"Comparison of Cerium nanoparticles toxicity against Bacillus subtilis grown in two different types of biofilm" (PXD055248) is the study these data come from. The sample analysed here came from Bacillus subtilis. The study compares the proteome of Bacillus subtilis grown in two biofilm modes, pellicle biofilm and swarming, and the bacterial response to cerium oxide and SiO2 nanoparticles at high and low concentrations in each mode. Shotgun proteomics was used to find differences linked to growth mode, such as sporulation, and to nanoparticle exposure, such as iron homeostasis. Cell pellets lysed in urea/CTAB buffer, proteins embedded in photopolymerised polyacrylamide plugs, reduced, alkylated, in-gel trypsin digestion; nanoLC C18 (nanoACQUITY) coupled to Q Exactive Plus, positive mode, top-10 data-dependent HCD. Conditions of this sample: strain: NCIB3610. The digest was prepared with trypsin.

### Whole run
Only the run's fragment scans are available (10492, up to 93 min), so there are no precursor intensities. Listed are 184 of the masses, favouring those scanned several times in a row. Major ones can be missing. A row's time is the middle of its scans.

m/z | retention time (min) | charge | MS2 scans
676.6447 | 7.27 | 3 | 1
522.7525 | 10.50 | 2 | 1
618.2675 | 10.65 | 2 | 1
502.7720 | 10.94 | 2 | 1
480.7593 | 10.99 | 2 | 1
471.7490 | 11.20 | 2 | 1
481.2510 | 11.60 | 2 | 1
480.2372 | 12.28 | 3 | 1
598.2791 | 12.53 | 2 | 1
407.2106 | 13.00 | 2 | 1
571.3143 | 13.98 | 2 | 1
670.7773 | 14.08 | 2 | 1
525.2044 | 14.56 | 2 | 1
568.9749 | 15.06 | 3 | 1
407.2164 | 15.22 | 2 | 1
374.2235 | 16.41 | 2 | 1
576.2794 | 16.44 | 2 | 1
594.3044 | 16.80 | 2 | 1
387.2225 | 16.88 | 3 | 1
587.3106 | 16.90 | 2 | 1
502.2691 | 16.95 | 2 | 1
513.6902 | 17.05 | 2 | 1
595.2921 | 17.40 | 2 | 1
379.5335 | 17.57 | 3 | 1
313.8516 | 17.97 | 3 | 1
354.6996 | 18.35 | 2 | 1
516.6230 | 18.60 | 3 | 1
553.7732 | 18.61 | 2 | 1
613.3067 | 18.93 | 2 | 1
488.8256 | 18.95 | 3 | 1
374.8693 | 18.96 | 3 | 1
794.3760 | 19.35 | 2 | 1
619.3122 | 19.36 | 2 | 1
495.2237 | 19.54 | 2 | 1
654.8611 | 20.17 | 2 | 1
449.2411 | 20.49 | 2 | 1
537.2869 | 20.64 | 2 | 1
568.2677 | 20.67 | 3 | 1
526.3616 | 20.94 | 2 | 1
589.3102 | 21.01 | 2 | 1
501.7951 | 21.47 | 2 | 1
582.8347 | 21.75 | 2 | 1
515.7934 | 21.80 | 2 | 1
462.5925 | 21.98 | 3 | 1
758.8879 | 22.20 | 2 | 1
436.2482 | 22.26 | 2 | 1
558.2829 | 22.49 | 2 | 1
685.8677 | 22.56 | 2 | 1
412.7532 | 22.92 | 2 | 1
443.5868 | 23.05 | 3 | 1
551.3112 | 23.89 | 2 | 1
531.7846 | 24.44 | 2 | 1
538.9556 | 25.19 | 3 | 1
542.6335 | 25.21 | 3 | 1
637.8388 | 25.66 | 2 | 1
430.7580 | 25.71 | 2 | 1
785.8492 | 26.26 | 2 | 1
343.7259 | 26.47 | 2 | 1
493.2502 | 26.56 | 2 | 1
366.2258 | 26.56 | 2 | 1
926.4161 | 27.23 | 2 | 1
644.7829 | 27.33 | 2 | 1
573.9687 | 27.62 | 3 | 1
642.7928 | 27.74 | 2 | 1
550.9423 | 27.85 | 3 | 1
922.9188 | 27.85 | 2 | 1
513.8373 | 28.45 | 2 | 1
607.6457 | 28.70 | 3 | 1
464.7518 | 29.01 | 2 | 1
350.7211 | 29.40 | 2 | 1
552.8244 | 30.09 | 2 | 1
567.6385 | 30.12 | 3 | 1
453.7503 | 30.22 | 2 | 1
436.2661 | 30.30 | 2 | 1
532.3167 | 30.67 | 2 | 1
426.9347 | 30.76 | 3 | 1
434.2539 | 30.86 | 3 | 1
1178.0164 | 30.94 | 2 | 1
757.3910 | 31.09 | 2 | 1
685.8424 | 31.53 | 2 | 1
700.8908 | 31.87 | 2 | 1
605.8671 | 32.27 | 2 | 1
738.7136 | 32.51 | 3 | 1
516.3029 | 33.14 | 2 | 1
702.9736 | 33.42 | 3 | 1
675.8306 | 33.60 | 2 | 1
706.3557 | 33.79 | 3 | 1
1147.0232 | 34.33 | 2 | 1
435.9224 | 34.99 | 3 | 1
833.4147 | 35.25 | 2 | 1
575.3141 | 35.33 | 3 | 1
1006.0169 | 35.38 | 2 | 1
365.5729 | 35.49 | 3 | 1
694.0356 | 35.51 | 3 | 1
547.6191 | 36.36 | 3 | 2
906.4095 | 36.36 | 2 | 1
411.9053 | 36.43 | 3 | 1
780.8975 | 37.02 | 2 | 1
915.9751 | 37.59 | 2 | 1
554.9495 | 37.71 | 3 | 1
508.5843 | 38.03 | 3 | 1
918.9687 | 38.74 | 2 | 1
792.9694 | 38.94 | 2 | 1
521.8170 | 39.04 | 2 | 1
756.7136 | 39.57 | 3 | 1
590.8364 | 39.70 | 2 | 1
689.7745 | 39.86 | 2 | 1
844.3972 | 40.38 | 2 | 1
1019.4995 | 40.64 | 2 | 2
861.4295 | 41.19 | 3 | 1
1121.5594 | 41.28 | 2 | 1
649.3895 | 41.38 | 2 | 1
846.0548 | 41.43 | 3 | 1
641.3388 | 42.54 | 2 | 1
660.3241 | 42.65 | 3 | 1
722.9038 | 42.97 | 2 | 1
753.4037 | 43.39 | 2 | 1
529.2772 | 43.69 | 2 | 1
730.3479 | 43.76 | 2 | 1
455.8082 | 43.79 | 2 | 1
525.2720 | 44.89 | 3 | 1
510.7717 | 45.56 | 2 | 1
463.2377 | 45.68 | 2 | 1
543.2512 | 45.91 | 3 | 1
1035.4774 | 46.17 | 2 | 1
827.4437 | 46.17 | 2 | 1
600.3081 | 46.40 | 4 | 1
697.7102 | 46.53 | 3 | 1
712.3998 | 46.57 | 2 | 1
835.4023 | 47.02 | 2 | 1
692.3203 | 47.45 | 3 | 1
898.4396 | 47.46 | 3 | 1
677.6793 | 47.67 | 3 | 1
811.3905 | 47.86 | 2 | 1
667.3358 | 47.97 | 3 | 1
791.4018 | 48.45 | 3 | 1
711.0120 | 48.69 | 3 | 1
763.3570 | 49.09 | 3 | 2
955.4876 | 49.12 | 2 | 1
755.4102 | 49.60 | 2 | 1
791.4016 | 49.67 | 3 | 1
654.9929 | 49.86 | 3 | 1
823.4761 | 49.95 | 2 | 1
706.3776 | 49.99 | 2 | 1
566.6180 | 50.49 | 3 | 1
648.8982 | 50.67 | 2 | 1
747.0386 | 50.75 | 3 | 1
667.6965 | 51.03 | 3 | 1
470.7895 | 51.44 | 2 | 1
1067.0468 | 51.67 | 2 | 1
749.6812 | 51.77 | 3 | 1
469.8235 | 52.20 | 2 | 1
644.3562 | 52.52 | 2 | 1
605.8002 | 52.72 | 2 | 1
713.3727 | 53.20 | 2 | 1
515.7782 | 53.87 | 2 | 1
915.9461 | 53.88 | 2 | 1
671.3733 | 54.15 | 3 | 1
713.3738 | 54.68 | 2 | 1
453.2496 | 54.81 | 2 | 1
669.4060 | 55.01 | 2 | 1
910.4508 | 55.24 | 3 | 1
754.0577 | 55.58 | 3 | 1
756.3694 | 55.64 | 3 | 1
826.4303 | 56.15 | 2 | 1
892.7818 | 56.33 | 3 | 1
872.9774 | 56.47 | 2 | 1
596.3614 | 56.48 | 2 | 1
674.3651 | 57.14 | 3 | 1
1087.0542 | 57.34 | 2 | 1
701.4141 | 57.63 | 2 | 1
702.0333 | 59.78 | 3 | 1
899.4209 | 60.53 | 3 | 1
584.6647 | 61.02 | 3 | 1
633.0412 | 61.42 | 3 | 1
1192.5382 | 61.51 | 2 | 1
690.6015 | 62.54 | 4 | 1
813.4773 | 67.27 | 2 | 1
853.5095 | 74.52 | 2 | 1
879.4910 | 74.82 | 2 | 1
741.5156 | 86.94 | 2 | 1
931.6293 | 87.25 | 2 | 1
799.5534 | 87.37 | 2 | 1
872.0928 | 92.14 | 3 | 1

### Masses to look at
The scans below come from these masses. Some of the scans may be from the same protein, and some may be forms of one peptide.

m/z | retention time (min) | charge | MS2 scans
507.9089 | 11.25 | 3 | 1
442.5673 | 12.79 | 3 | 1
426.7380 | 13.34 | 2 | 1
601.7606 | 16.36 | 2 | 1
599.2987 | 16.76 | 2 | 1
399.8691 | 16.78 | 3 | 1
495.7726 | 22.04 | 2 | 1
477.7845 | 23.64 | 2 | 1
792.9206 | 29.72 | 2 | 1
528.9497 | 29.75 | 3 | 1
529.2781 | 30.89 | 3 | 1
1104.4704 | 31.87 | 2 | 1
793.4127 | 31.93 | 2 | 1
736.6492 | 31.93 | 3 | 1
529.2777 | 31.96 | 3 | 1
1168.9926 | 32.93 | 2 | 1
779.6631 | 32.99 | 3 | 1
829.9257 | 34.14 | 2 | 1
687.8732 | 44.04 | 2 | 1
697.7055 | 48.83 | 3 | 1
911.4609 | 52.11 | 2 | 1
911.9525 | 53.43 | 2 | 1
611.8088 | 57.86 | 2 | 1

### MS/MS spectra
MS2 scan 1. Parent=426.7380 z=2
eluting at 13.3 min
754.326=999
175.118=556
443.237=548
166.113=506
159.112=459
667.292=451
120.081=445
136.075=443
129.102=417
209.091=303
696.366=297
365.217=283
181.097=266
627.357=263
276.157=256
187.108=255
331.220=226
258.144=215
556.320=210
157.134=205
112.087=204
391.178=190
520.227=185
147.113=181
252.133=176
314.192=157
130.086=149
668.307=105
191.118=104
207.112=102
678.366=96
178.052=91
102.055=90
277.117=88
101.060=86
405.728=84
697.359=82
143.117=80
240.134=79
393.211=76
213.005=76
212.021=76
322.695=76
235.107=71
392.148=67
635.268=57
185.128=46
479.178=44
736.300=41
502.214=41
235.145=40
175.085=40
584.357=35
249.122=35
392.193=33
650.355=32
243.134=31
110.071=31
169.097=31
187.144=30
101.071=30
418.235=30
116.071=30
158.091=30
Candidate sequences:
* [Gln->pyro-Glu]-QPALERR (probable)
Identified fragments: 175.118: y1; 331.220: y2; 322.695: y5++; 209.091: b2; 393.211: b4; 158.091: y1-NH3; 314.192: y2-NH3; 443.237: y3-NH3; 556.320: y4-NH3; 627.357: y5-NH3; 181.097: a2; 252.133: a3; 365.217: a4; 101.071: imm. Q; 102.055: imm. E; 112.087: imm. R-NH3

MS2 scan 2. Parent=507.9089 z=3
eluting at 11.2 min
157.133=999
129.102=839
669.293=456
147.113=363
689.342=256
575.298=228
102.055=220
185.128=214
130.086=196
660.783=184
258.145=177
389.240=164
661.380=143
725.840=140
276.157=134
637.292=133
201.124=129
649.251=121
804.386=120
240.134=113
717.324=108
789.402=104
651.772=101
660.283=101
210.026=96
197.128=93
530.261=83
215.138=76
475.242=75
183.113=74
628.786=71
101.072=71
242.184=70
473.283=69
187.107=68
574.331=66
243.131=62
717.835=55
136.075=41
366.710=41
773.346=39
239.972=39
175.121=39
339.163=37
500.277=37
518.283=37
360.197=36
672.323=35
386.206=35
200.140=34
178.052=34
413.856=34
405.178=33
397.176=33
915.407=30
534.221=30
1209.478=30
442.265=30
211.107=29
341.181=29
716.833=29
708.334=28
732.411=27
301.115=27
Candidate sequences:
* ALKEM[Oxidation]EDNGELEK (confident)
Identified fragments: 147.113: y1; 276.157: y2; 389.240: y3; 518.283: y4; 575.298: y5; 689.342: y6; 804.386: y7; 1209.478: y10; 669.293: y11++; 725.840: y12++; 185.128: b2; 442.265: b4; 129.102: y1-H2O; 130.086: y1-NH3; 258.145: y2-H2O; 500.277: y4-H2O; 672.323: y6-NH3; 915.407: y8-H2O; 660.283: y11-H2O++; 660.783: y11-NH3++; 716.833: y12-H2O++; 717.324: y12-NH3++; 157.133: a2; 242.184: LK internal; 301.115: NGE internal; 405.178: KEM[Oxidation] internal; 534.221: KEM[Oxidation]E internal; 102.055: imm. E

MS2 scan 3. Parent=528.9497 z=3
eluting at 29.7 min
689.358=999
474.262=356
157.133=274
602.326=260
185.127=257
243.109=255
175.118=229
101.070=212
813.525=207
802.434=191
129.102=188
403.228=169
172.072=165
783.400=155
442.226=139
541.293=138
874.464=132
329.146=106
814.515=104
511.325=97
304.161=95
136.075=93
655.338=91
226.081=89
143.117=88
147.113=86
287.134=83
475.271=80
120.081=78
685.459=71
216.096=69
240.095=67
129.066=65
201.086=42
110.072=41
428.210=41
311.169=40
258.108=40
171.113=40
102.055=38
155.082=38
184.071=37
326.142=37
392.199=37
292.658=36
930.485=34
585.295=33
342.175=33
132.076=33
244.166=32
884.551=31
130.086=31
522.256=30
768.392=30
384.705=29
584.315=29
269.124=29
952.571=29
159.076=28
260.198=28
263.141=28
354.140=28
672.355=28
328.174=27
Candidate sequences:
* IAEQVNQLSQAVER (confident)
Identified fragments: 175.118: y1; 304.161: y2; 403.228: y3; 474.262: y4; 602.326: y5; 689.358: y6; 802.434: y7; 930.485: y8; 185.127: b2; 442.226: b4; 541.293: b5; 655.338: b6; 783.400: b7; 287.134: y2-NH3; 584.315: y5-H2O; 585.295: y5-NH3; 292.658: y5-H2O++; 157.133: a2; 143.117: AV-CO internal; 171.113: AV internal; 201.086: AE internal; 216.096: SQ internal; 240.095: EQ-H2O internal; 243.109: NQ internal; 258.108: EQ internal; 329.146: AEQ internal; 342.175: QVN internal; 428.210: AEQV internal; 101.070: imm. Q; 102.055: imm. E

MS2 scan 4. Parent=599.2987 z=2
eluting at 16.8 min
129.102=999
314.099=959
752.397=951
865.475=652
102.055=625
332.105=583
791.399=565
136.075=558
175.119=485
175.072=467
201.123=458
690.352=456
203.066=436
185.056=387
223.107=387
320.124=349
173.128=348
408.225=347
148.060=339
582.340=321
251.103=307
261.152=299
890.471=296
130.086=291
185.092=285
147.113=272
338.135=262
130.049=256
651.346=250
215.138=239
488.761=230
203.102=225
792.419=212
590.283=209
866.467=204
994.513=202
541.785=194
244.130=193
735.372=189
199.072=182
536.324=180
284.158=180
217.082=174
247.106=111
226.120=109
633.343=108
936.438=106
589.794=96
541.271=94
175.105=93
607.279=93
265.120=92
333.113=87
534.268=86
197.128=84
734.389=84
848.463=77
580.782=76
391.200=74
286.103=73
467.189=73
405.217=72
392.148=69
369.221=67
Candidate sequences:
* DSELTDKFNK isolated at M+1 (probable)
Identified fragments: 147.113: y1; 261.152: y2; 408.225: y3; 536.324: y4; 651.346: y5; 752.397: y6; 865.475: y7; 994.513: y8; 541.271: y9++; 203.066: b2; 332.105: b3; 936.438: b8; 129.102: y1-H2O; 130.086: y1-NH3; 244.130: y2-NH3; 391.200: y3-NH3; 633.343: y5-H2O; 734.389: y6-H2O; 735.372: y6-NH3; 848.463: y7-NH3; 488.761: y8-H2O++; 185.056: b2-H2O; 314.099: b3-H2O; 175.072: a2; 589.794: precursor-H2O++; 590.283: precursor-NH3++; 197.128: LT-H2O internal; 199.072: SE-H2O internal; 215.138: LT internal; 217.082: SE internal; 102.055: imm. E

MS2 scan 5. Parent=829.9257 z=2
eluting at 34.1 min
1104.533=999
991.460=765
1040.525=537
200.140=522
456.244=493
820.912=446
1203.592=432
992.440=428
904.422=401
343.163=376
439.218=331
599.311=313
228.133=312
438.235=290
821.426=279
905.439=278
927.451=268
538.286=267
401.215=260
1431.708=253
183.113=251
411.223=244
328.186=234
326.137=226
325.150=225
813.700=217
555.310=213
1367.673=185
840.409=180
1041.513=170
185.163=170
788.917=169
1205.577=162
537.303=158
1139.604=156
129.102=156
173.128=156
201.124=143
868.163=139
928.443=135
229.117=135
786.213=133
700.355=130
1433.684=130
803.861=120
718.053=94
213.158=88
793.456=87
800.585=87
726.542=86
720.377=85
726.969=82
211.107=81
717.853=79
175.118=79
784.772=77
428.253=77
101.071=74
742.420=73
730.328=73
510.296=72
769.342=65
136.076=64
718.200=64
Candidate sequences:
* QVDLVLSGM[Oxidation]TPTPER (confident)
Identified fragments: 175.118: y1; 401.215: y3; 599.311: y5; 700.355: y6; 904.422: y8; 991.460: y9; 1104.533: y10; 1203.592: y11; 1431.708: y13; 228.133: b2; 343.163: b3; 456.244: b4; 555.310: b5; 927.451: y9-CH4SO; 1139.604: y11-CH4SO; 211.107: b2-NH3; 325.150: b3-H2O; 326.137: b3-NH3; 438.235: b4-H2O; 439.218: b4-NH3; 537.303: b5-H2O; 538.286: b5-NH3; 101.071: a1; 200.140: a2; 820.912: precursor-H2O++; 173.128: LS-CO internal; 183.113: LS-H2O internal; 185.163: LV-CO internal; 201.124: LS internal; 213.158: LV internal; 229.117: DL internal; 328.186: VDL internal

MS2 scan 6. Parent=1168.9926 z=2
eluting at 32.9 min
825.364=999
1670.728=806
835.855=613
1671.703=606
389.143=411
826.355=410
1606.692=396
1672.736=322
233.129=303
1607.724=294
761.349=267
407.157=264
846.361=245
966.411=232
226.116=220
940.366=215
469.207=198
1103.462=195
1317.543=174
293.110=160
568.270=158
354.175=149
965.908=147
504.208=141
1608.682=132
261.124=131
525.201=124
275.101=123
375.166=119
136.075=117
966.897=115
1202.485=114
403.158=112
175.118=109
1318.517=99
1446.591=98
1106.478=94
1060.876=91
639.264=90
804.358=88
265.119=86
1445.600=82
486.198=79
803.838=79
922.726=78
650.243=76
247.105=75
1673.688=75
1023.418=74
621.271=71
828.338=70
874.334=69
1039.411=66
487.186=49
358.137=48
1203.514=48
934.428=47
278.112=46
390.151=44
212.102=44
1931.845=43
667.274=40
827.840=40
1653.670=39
Candidate sequences:
* EYNPYPQQDVYDPYQM[Oxidation]DR (confident)
Identified fragments: 175.118: y1; 825.364: y6; 940.366: y7; 1103.462: y8; 1317.543: y10; 1445.600: y11; 1670.728: y13; 835.855: y13++; 965.908: y15++; 293.110: b2; 407.157: b3; 504.208: b4; 667.274: b5; 1653.670: y13-NH3; 275.101: b2-H2O; 389.143: b3-H2O; 486.198: b4-H2O; 487.186: b4-NH3; 650.243: b5-NH3; 265.119: a2; 212.102: NP internal; 233.129: PY-CO internal; 261.124: PY internal; 278.112: YN internal; 354.175: PQQ internal; 375.166: YNP internal; 469.207: PQQD internal; 568.270: PQQDV internal; 136.075: imm. Y; 966.411: y15++ M+1; 1446.591: y11 M+1

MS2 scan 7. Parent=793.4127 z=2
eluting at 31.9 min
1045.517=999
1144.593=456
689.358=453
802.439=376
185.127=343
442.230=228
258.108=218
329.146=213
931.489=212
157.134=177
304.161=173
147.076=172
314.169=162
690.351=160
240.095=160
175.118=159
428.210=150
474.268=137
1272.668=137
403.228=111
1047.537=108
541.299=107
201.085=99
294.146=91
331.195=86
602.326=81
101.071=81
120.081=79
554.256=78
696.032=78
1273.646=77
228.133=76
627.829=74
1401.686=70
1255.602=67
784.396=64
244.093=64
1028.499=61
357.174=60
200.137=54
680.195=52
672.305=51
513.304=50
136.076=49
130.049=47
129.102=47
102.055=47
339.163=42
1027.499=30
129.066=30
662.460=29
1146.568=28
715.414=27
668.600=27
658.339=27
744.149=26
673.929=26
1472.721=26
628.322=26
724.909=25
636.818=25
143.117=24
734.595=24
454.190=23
Against scan 3, the neutral mass is about 0.98 Da heavier. Shared peaks include scan 3's b5, y1, y2, y3, y4, y5, y6 and y7. Moved by the same mass: scan 3's b7 to 784.396, y8 to 931.489.
Candidate sequences:
* IAEQVNQ[Deamidated]LSQAVER (confident)
Identified fragments: 175.118: y1; 304.161: y2; 403.228: y3; 474.268: y4; 602.326: y5; 689.358: y6; 802.439: y7; 931.489: y8; 1045.517: y9; 1144.593: y10; 1272.668: y11; 636.818: y11++; 1401.686: y12; 1472.721: y13; 185.127: b2; 314.169: b3; 442.230: b4; 541.299: b5; 784.396: b7; 1027.499: y9-H2O; 1028.499: y9-NH3; 627.829: y11-H2O++; 628.322: y11-NH3++; 157.134: a2; 513.304: a5; 201.085: AE internal; 228.133: QV internal; 240.095: EQ-H2O internal; 244.093: NQ[Deamidated] internal; 258.108: EQ internal; 329.146: AEQ internal; 339.163: EQV-H2O internal; 357.174: EQV internal; 428.210: AEQV internal; 101.071: imm. Q; 102.055: imm. E

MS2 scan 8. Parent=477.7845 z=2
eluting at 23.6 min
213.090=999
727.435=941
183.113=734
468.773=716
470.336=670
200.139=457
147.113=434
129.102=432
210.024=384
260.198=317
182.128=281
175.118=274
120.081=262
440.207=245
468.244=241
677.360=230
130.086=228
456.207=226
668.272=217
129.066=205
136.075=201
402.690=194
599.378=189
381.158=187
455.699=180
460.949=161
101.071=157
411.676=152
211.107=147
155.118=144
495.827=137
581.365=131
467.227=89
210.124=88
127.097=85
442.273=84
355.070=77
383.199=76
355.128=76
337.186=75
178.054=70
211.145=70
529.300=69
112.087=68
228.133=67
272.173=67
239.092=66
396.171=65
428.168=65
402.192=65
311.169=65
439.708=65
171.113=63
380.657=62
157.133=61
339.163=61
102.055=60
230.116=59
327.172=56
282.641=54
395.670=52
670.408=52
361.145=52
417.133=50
Candidate sequences:
* QVGAEPLLK (confident)
Identified fragments: 147.113: y1; 260.198: y2; 470.336: y4; 599.378: y5; 670.408: y6; 727.435: y7; 228.133: b2; 129.102: y1-H2O; 130.086: y1-NH3; 581.365: y5-H2O; 210.124: b2-H2O; 211.107: b2-NH3; 339.163: b4-NH3; 467.227: b5-H2O; 677.360: b7-H2O; 101.071: a1; 200.139: a2; 468.773: precursor-H2O++; 102.055: imm. E

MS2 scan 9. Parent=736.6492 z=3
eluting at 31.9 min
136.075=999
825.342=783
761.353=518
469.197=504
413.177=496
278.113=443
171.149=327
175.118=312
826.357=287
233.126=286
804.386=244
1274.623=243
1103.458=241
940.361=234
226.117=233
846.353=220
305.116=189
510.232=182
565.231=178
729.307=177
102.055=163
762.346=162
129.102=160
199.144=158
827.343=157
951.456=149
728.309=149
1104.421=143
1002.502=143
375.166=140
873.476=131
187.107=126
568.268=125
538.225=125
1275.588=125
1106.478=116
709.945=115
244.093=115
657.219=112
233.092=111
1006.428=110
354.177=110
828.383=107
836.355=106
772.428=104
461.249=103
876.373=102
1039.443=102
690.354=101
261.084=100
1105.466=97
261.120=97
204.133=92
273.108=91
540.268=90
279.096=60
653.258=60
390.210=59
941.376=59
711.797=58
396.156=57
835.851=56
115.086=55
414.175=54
Relative to scan 6, the neutral mass is about 129.04 Da lighter. Shared peaks include that scan's y1, y8 and y13++. Moved by the same mass: that scan's b3 to 278.113 (b2 here), b4 to 375.166 (b3 here), b5 to 538.225 (b4 here).
Candidate sequences:
* YNPYPQQDVYDPYQM[Oxidation]DR (confident)
Identified fragments: 175.118: y1; 565.231: y4; 728.309: y5; 825.342: y6; 413.177: y6++; 1103.458: y8; 835.851: y13++; 278.113: b2; 375.166: b3; 538.225: b4; 1006.428: b8; 761.353: y6-CH4SO; 1039.443: y8-CH4SO; 827.343: y13-NH3++; 261.084: b2-NH3; 510.232: a4; 354.177: PQQ internal; 568.268: PQQDV internal; 136.075: imm. Y; 836.355: y13++ M+1

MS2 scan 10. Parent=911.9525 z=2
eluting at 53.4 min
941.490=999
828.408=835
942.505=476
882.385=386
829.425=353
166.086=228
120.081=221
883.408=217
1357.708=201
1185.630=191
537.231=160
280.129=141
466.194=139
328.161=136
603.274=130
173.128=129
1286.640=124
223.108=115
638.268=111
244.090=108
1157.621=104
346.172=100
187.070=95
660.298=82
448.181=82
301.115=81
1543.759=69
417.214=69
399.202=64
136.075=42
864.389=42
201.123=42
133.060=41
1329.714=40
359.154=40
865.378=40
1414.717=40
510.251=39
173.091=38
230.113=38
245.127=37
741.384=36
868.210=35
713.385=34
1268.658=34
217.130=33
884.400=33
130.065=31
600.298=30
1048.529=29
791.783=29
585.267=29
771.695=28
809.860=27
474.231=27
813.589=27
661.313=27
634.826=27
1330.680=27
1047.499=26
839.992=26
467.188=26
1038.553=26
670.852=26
Candidate sequences:
* TVENRLN[Deamidated]IPFTAGEGGF (probable)
Identified fragments: 166.086: y1; 223.108: y2; 280.129: y3; 466.194: y5; 537.231: y6; 638.268: y7; 882.385: y9; 201.123: b2; 713.385: b6; 828.408: b7; 941.490: b8; 1038.553: b9; 1185.630: b10; 1357.708: b12; 1414.717: b13; 1543.759: b14; 829.425: b16++; 448.181: y5-H2O; 864.389: y9-H2O; 1268.658: b11-H2O; 634.826: b11-H2O++; 670.852: b12-NH3++; 173.128: a2; 1329.714: a12; 173.091: TA internal; 187.070: GE internal; 230.113: TAG internal; 245.127: PF internal; 301.115: GEGG internal; 359.154: TAGE internal; 417.214: PFTA internal; 474.231: PFTAG internal; 603.274: PFTAGE internal; 120.081: imm. F

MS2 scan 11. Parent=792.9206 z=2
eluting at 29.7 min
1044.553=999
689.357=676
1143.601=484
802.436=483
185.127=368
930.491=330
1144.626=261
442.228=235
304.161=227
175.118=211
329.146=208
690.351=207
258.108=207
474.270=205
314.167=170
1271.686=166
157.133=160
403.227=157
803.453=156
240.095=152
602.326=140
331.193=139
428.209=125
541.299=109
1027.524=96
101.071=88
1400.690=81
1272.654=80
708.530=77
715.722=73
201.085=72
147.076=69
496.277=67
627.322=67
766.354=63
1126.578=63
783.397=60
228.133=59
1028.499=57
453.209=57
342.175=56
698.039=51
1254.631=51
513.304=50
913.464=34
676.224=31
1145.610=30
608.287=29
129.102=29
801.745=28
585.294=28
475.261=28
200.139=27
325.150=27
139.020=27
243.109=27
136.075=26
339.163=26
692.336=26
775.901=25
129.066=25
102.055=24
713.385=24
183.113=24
The same neutral mass as scan 3, at another charge and at about the same time. The peaks in common include scan 3's y1, y2, y3, y4, y5, y6, y7 and y8.
Candidate sequences:
* IAEQVNQLSQAVER (confident)
Identified fragments: 175.118: y1; 304.161: y2; 403.227: y3; 474.270: y4; 602.326: y5; 689.357: y6; 802.436: y7; 930.491: y8; 1044.553: y9; 1143.601: y10; 1271.686: y11; 1400.690: y12; 185.127: b2; 314.167: b3; 442.228: b4; 541.299: b5; 783.397: b7; 585.294: y5-NH3; 913.464: y8-NH3; 1027.524: y9-NH3; 1126.578: y10-NH3; 1254.631: y11-NH3; 627.322: y11-H2O++; 692.336: y12-NH3++; 157.133: a2; 513.304: a5; 200.139: QV-CO internal; 201.085: AE internal; 228.133: QV internal; 240.095: EQ-H2O internal; 243.109: NQ internal; 258.108: EQ internal; 329.146: AEQ internal; 342.175: QVN internal; 101.071: imm. Q; 102.055: imm. E

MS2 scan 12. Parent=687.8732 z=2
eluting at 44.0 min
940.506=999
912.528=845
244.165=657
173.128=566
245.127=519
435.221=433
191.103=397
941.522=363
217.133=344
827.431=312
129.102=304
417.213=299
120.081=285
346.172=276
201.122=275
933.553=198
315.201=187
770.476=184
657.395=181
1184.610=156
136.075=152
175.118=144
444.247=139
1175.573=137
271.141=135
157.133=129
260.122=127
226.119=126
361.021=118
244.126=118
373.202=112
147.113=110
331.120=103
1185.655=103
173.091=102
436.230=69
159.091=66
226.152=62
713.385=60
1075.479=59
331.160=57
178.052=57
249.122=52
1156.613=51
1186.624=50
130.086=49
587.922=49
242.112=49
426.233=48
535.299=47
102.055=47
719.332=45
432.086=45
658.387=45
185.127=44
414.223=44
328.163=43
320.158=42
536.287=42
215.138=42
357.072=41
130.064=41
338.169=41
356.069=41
Candidate sequences:
* TVENRLNIPFTA (confident)
Identified fragments: 191.103: y2; 338.169: y3; 435.221: y4; 201.122: b2; 713.385: b6; 827.431: b7; 414.223: b7++; 940.506: b8; 173.091: y2-H2O; 320.158: y3-H2O; 417.213: y4-H2O; 1156.613: y10-H2O; 173.128: a2; 912.528: a8; 328.163: PFT-H2O internal; 346.172: PFT internal; 102.055: imm. E; 120.081: imm. F

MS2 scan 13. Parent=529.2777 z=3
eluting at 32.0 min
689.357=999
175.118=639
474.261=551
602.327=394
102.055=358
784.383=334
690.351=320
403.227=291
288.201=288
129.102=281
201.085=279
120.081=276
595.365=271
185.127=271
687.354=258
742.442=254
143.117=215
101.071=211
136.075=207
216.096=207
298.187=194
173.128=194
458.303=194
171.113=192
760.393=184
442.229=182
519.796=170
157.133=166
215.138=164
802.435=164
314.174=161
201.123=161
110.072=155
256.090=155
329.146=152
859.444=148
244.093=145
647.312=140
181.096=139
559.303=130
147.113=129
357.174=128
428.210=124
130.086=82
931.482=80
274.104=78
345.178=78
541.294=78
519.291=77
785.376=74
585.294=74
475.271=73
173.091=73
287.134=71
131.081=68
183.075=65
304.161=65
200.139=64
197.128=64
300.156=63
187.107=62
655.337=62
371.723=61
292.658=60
Same neutral mass as scan 7, in a different charge state and at about the same time. The peaks in common include that scan's y1, y2, y3, y4, y5, y6, y7 and y8.
Candidate sequences:
* IAEQVNQ[Deamidated]LSQAVER (confident)
Identified fragments: 175.118: y1; 304.161: y2; 403.227: y3; 474.261: y4; 602.327: y5; 689.357: y6; 345.178: y6++; 802.435: y7; 931.482: y8; 185.127: b2; 314.174: b3; 442.229: b4; 541.294: b5; 655.337: b6; 784.383: b7; 287.134: y2-NH3; 585.294: y5-NH3; 292.658: y5-H2O++; 157.133: a2; 300.156: AVE internal; 329.146: AEQ internal; 357.174: EQV internal; 428.210: AEQV internal; 101.071: imm. Q; 102.055: imm. E

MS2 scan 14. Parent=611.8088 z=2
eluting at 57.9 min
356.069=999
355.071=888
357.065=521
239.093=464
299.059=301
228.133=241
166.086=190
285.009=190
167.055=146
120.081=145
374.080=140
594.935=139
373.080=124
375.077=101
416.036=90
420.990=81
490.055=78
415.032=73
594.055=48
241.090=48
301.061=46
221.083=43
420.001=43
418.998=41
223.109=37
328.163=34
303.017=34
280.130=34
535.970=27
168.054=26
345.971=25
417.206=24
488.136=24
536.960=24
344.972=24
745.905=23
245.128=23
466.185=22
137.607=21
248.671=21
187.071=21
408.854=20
Against scan 10, the neutral mass is about 600.29 Da lighter. Shared peaks include scan 10's y1, y2, y3 and y5.
Candidate sequences:
* LNIPFTAGEGGF (probable)
Identified fragments: 166.086: y1; 223.109: y2; 280.130: y3; 466.185: y5; 228.133: b2; 120.081: imm. F

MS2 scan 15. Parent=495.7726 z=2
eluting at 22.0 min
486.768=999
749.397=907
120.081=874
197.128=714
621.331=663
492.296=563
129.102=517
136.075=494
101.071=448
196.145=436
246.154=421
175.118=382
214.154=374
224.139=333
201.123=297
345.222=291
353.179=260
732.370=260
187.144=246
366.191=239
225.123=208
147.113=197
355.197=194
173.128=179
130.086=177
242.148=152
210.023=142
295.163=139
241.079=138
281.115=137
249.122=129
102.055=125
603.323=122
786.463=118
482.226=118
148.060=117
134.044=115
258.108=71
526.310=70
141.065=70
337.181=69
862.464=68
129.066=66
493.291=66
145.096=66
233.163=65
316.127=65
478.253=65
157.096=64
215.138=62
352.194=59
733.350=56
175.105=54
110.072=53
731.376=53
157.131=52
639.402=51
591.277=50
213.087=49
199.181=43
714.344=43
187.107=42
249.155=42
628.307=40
Candidate sequences:
* QLQEFVAR (confident)
Identified fragments: 175.118: y1; 246.154: y2; 345.222: y3; 492.296: y4; 621.331: y5; 749.397: y6; 862.464: y7; 242.148: b2; 603.323: y5-H2O; 731.376: y6-H2O; 732.370: y6-NH3; 366.191: y6-H2O++; 224.139: b2-H2O; 225.123: b2-NH3; 352.194: b3-H2O; 353.179: b3-NH3; 482.226: b4-NH3; 628.307: b5-H2O; 101.071: a1; 214.154: a2; 486.768: precursor-H2O++; 258.108: QE internal; 102.055: imm. E; 120.081: imm. F

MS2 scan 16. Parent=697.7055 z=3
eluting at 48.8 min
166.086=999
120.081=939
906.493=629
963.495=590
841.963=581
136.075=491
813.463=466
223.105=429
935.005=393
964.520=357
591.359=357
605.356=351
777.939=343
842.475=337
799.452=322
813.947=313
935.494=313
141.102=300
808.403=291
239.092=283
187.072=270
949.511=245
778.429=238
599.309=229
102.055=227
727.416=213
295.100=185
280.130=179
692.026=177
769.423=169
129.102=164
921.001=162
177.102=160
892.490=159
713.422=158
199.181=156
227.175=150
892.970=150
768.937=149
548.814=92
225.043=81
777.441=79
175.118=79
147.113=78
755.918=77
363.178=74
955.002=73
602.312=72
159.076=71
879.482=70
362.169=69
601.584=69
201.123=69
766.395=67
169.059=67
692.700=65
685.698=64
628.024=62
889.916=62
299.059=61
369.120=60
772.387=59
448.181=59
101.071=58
Relative to scan 14, the neutral mass is about 868.49 Da heavier. Recurring here: scan 14's y1, y2 and y3.
Candidate sequences:
* LRTVENRLNIPFTAGEGGF (confident)
Identified fragments: 166.086: y1; 223.105: y2; 280.130: y3; 548.814: b9++; 605.356: b10++; 727.416: b12++; 777.939: b13++; 813.463: b14++; 841.963: b15++; 906.493: b16++; 935.005: b17++; 963.495: b18++; 448.181: y5-H2O; 768.937: b13-H2O++; 769.423: b13-NH3++; 955.002: b18-NH3++; 692.026: precursor-NH3+++; 159.076: GE-CO internal; 169.059: GE-H2O internal; 187.072: GE internal; 201.123: TV internal; 102.055: imm. E; 120.081: imm. F

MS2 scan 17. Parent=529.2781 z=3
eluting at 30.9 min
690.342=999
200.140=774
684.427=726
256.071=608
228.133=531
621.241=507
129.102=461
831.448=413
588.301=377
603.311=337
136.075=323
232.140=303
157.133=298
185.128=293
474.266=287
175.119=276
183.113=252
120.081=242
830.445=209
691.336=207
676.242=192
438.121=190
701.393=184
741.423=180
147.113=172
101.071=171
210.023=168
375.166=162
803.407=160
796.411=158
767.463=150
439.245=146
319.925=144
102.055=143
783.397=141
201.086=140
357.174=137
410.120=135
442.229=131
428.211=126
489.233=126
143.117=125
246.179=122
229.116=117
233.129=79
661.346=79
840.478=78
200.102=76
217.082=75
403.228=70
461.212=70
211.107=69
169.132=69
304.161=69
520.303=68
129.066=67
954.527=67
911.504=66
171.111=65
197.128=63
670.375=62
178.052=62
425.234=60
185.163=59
Same precursor as scan 13. A modification may sit on another residue here, which would move the fragments between the two sites. Recurring here: scan 13's b2, b4, y1, y2, y3 and y4.
Candidate sequences:
* IAEQVNQLSQ[Deamidated]AVER (confident)
Identified fragments: 175.119: y1; 304.161: y2; 403.228: y3; 474.266: y4; 603.311: y5; 690.342: y6; 185.128: b2; 442.229: b4; 783.397: b7; 157.133: a2; 357.174: EQV internal; 428.211: AEQV internal; 101.071: imm. Q; 102.055: imm. E

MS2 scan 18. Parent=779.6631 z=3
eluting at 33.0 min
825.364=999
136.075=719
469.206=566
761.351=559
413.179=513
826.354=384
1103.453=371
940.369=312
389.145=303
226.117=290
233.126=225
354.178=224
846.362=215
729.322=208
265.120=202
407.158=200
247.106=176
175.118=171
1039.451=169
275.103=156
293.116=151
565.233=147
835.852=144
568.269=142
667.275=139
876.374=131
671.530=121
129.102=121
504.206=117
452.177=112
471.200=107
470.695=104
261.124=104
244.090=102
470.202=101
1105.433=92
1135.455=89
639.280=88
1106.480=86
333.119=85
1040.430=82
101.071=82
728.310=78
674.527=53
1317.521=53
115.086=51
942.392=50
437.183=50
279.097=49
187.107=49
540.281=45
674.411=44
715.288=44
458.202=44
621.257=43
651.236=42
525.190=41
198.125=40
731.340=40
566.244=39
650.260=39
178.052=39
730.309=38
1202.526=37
Same neutral mass as scan 6, in a different charge state and at about the same time. The peaks in common include that scan's b4, b5, y1, y6, y7, y8, y10 and y13++.
Candidate sequences:
* EYNPYPQQDVYDPYQM[Oxidation]DR (confident)
Identified fragments: 175.118: y1; 437.183: y3; 565.233: y4; 728.310: y5; 825.364: y6; 413.179: y6++; 940.369: y7; 470.695: y7++; 1103.453: y8; 1202.526: y9; 1317.521: y10; 835.852: y13++; 293.116: b2; 407.158: b3; 504.206: b4; 667.275: b5; 1135.455: b9; 1039.451: y8-CH4SO; 650.260: y10-H2O++; 275.103: b2-H2O; 389.145: b3-H2O; 265.120: a2; 639.280: a5; 198.125: PQ-CO internal; 226.117: PQ internal; 233.126: PY-CO internal; 261.124: PY internal; 279.097: YD internal; 354.178: PQQ internal; 469.206: PQQD internal; 568.269: PQQDV internal; 729.322: PYPQQD internal; 731.340: PQQDVY internal; 101.071: imm. Q; 136.075: imm. Y; 471.200: y7++ M+1

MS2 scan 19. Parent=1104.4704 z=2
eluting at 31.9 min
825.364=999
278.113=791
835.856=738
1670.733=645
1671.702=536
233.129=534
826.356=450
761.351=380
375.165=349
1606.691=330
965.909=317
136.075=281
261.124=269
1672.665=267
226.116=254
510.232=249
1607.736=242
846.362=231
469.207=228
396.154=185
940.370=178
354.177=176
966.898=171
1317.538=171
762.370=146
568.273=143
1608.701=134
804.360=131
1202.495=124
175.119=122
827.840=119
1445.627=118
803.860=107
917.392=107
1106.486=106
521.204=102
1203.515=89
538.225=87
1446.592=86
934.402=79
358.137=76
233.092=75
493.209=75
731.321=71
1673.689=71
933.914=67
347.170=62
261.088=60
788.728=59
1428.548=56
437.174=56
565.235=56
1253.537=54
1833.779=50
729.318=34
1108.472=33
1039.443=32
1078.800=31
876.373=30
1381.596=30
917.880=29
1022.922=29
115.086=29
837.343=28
The same neutral mass as scan 9, at another charge and at about the same time. Shared peaks include that scan's b2, b3, b4, y1, y4 and y13++.
Candidate sequences:
* YNPYPQQDVYDPYQM[Oxidation]DR (confident)
Identified fragments: 175.119: y1; 437.174: y3; 565.235: y4; 825.364: y6; 940.370: y7; 1202.495: y9; 1317.538: y10; 1445.627: y11; 1670.733: y13; 835.856: y13++; 1833.779: y14; 917.392: y14++; 965.909: y15++; 1022.922: y16++; 278.113: b2; 375.165: b3; 538.225: b4; 761.351: y6-CH4SO; 1039.443: y8-CH4SO; 1253.537: y10-CH4SO; 1381.596: y11-CH4SO; 1428.548: y11-NH3; 803.860: y13-CH4SO++; 933.914: y15-CH4SO++; 261.088: b2-NH3; 358.137: b3-NH3; 521.204: b4-NH3; 347.170: a3; 510.232: a4; 226.116: PQ internal; 233.129: PY-CO internal; 261.124: PY internal; 354.177: PQQ internal; 568.273: PQQDV internal; 729.318: PYPQQD internal; 136.075: imm. Y; 804.360: y13-CH4SO++ M+1

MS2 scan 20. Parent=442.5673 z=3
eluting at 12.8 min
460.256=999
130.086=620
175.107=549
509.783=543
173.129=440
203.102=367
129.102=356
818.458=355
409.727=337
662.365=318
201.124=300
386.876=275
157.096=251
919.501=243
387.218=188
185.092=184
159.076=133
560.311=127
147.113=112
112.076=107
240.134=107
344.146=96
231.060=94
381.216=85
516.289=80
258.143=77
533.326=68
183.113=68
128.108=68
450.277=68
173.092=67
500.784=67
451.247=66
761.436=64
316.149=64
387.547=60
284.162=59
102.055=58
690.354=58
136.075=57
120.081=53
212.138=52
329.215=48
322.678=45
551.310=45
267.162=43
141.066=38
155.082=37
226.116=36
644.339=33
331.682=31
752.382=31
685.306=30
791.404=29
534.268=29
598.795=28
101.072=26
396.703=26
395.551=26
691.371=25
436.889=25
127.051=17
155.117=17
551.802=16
Candidate sequences: unknown

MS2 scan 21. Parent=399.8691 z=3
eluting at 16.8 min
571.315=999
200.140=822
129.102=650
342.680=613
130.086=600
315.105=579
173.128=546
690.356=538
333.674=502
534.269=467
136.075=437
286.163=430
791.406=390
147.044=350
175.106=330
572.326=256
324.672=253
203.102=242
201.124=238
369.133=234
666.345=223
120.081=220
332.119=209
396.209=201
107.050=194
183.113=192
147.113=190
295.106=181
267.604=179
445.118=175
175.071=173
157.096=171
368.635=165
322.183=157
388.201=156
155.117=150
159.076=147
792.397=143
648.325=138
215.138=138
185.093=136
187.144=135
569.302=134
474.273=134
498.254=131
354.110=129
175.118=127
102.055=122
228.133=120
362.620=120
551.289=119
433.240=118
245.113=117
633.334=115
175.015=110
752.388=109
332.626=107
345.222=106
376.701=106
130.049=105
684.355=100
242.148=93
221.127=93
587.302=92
Candidate sequences:
* DSELTDKFNK isolated at M+1 (unlikely)
* SAFTRVMEEK (unlikely)
Identified fragments (first sequence): 147.113: y1; 752.388: y6; 376.701: y6++; 433.240: y7++; 129.102: y1-H2O; 130.086: y1-NH3; 633.334: y5-H2O; 175.071: a2; 102.055: imm. E; 120.081: imm. F

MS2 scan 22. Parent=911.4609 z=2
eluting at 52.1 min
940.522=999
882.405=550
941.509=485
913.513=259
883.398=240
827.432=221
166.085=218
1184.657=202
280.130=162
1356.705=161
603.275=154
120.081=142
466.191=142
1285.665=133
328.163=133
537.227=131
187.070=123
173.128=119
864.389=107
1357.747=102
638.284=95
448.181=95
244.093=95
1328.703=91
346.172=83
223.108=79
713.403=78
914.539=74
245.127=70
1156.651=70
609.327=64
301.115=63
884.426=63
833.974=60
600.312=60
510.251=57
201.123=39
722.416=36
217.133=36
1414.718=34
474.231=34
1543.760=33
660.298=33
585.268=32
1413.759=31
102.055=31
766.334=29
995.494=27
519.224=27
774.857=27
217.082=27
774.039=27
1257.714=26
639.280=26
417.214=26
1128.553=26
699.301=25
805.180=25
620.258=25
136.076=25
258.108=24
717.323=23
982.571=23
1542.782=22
Relative to scan 10, the neutral mass is about 0.98 Da lighter. The peaks in common include that scan's b2, y1, y2, y3, y5, y6, y7 and y9. Moved by the same mass: scan 10's b7 to 827.432, b8 to 940.522, b10 to 1184.657, b12 to 1356.705, b13 to 1413.759.
Candidate sequences:
* TVENRLNIPFTAGEGGF (confident)
Identified fragments: 166.085: y1; 223.108: y2; 280.130: y3; 466.191: y5; 537.227: y6; 638.284: y7; 882.405: y9; 995.494: y10; 201.123: b2; 600.312: b5; 713.403: b6; 827.432: b7; 940.522: b8; 1184.657: b10; 1285.665: b11; 1356.705: b12; 1413.759: b13; 1542.782: b14; 448.181: y5-H2O; 519.224: y6-H2O; 620.258: y7-H2O; 864.389: y9-H2O; 173.128: a2; 1156.651: a10; 187.070: GE internal; 217.133: PF-CO internal; 244.093: EN internal; 245.127: PF internal; 258.108: AGE internal; 301.115: GEGG internal; 417.214: PFTA internal; 603.275: PFTAGE internal; 102.055: imm. E; 120.081: imm. F

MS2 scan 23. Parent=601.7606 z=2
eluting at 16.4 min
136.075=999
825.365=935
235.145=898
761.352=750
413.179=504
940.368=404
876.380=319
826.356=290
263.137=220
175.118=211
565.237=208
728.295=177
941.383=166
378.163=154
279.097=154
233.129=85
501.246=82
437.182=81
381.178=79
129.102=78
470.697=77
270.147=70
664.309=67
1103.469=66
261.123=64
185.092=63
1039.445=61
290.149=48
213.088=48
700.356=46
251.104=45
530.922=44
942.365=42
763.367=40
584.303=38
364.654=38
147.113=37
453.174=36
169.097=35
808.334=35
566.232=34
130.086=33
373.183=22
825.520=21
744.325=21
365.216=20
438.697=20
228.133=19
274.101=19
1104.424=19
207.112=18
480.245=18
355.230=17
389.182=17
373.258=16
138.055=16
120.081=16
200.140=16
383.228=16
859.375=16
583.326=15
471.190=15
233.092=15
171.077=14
Compared with scan 9, this peptide measures about 1005.42 Da lighter. The peaks in common include that scan's y1, y4, y5 and y6++.
Candidate sequences:
* VYDPYQM[Oxidation]DR (confident)
Identified fragments: 175.118: y1; 290.149: y2; 437.182: y3; 565.237: y4; 728.295: y5; 364.654: y5++; 825.365: y6; 413.179: y6++; 940.368: y7; 470.697: y7++; 263.137: b2; 378.163: b3; 373.183: y3-CH4SO; 761.352: y6-CH4SO; 808.334: y6-NH3; 381.178: y6-CH4SO++; 876.380: y7-CH4SO; 438.697: y7-CH4SO++; 1039.445: y8-CH4SO; 235.145: a2; 185.092: DP-CO internal; 213.088: DP internal; 233.129: PY-CO internal; 251.104: YD-CO internal; 261.123: PY internal; 279.097: YD internal; 389.182: PYQ internal; 136.075: imm. Y

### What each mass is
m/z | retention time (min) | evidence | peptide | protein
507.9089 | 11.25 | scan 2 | ALKEM[Oxidation]EDNGELEK | artP
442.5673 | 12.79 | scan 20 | unknown | -
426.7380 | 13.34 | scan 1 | [Gln->pyro-Glu]-QPALERR | yxeE
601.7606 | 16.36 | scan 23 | VYDPYQM[Oxidation]DR | yxeE
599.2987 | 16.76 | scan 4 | DSELTDKFNK isolated at M+1 | artP
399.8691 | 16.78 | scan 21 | DSELTDKFNK isolated at M+1 (only a guess) | artP, if the peptide is right
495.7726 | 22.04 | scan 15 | QLQEFVAR | ykpA
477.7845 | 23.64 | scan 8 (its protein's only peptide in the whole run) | QVGAEPLLK | yheH (rests on one peptide)
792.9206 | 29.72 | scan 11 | IAEQVNQLSQAVER | yxeE
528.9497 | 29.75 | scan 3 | IAEQVNQLSQAVER | yxeE
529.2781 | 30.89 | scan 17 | IAEQVNQLSQ[Deamidated]AVER | yxeE
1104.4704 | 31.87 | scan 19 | YNPYPQQDVYDPYQM[Oxidation]DR | yxeE
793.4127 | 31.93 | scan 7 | IAEQVNQ[Deamidated]LSQAVER | yxeE
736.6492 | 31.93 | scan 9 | YNPYPQQDVYDPYQM[Oxidation]DR | yxeE
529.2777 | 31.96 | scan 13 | IAEQVNQ[Deamidated]LSQAVER | yxeE
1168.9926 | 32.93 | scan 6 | EYNPYPQQDVYDPYQM[Oxidation]DR | yxeE
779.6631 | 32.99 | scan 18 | EYNPYPQQDVYDPYQM[Oxidation]DR | yxeE
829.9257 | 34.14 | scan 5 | QVDLVLSGM[Oxidation]TPTPER | artP
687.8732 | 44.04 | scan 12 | TVENRLNIPFTA | yxeE
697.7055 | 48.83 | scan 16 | LRTVENRLNIPFTAGEGGF | yxeE
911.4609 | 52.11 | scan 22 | TVENRLNIPFTAGEGGF | yxeE
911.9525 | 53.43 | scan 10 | TVENRLN[Deamidated]IPFTAGEGGF | yxeE
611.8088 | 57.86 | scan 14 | LNIPFTAGEGGF | yxeE

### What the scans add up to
- Scans 1, 3, 6, 7, 9, 10, 11, 12, 13, 14, 16, 17, 18, 19, 22 and 23: 9 peptides of Protein YxeE (yxeE, P54944). These scans cover residues 22-46, 78-91 and 103-121 of its 121 residues.
- Scans 2, 4 and 5: 3 peptides of Arginine-binding extracellular protein ArtP (artP, P54535). These scans cover residues 90-104 and 223-245 of its 255 residues. Scan 21 may belong here too.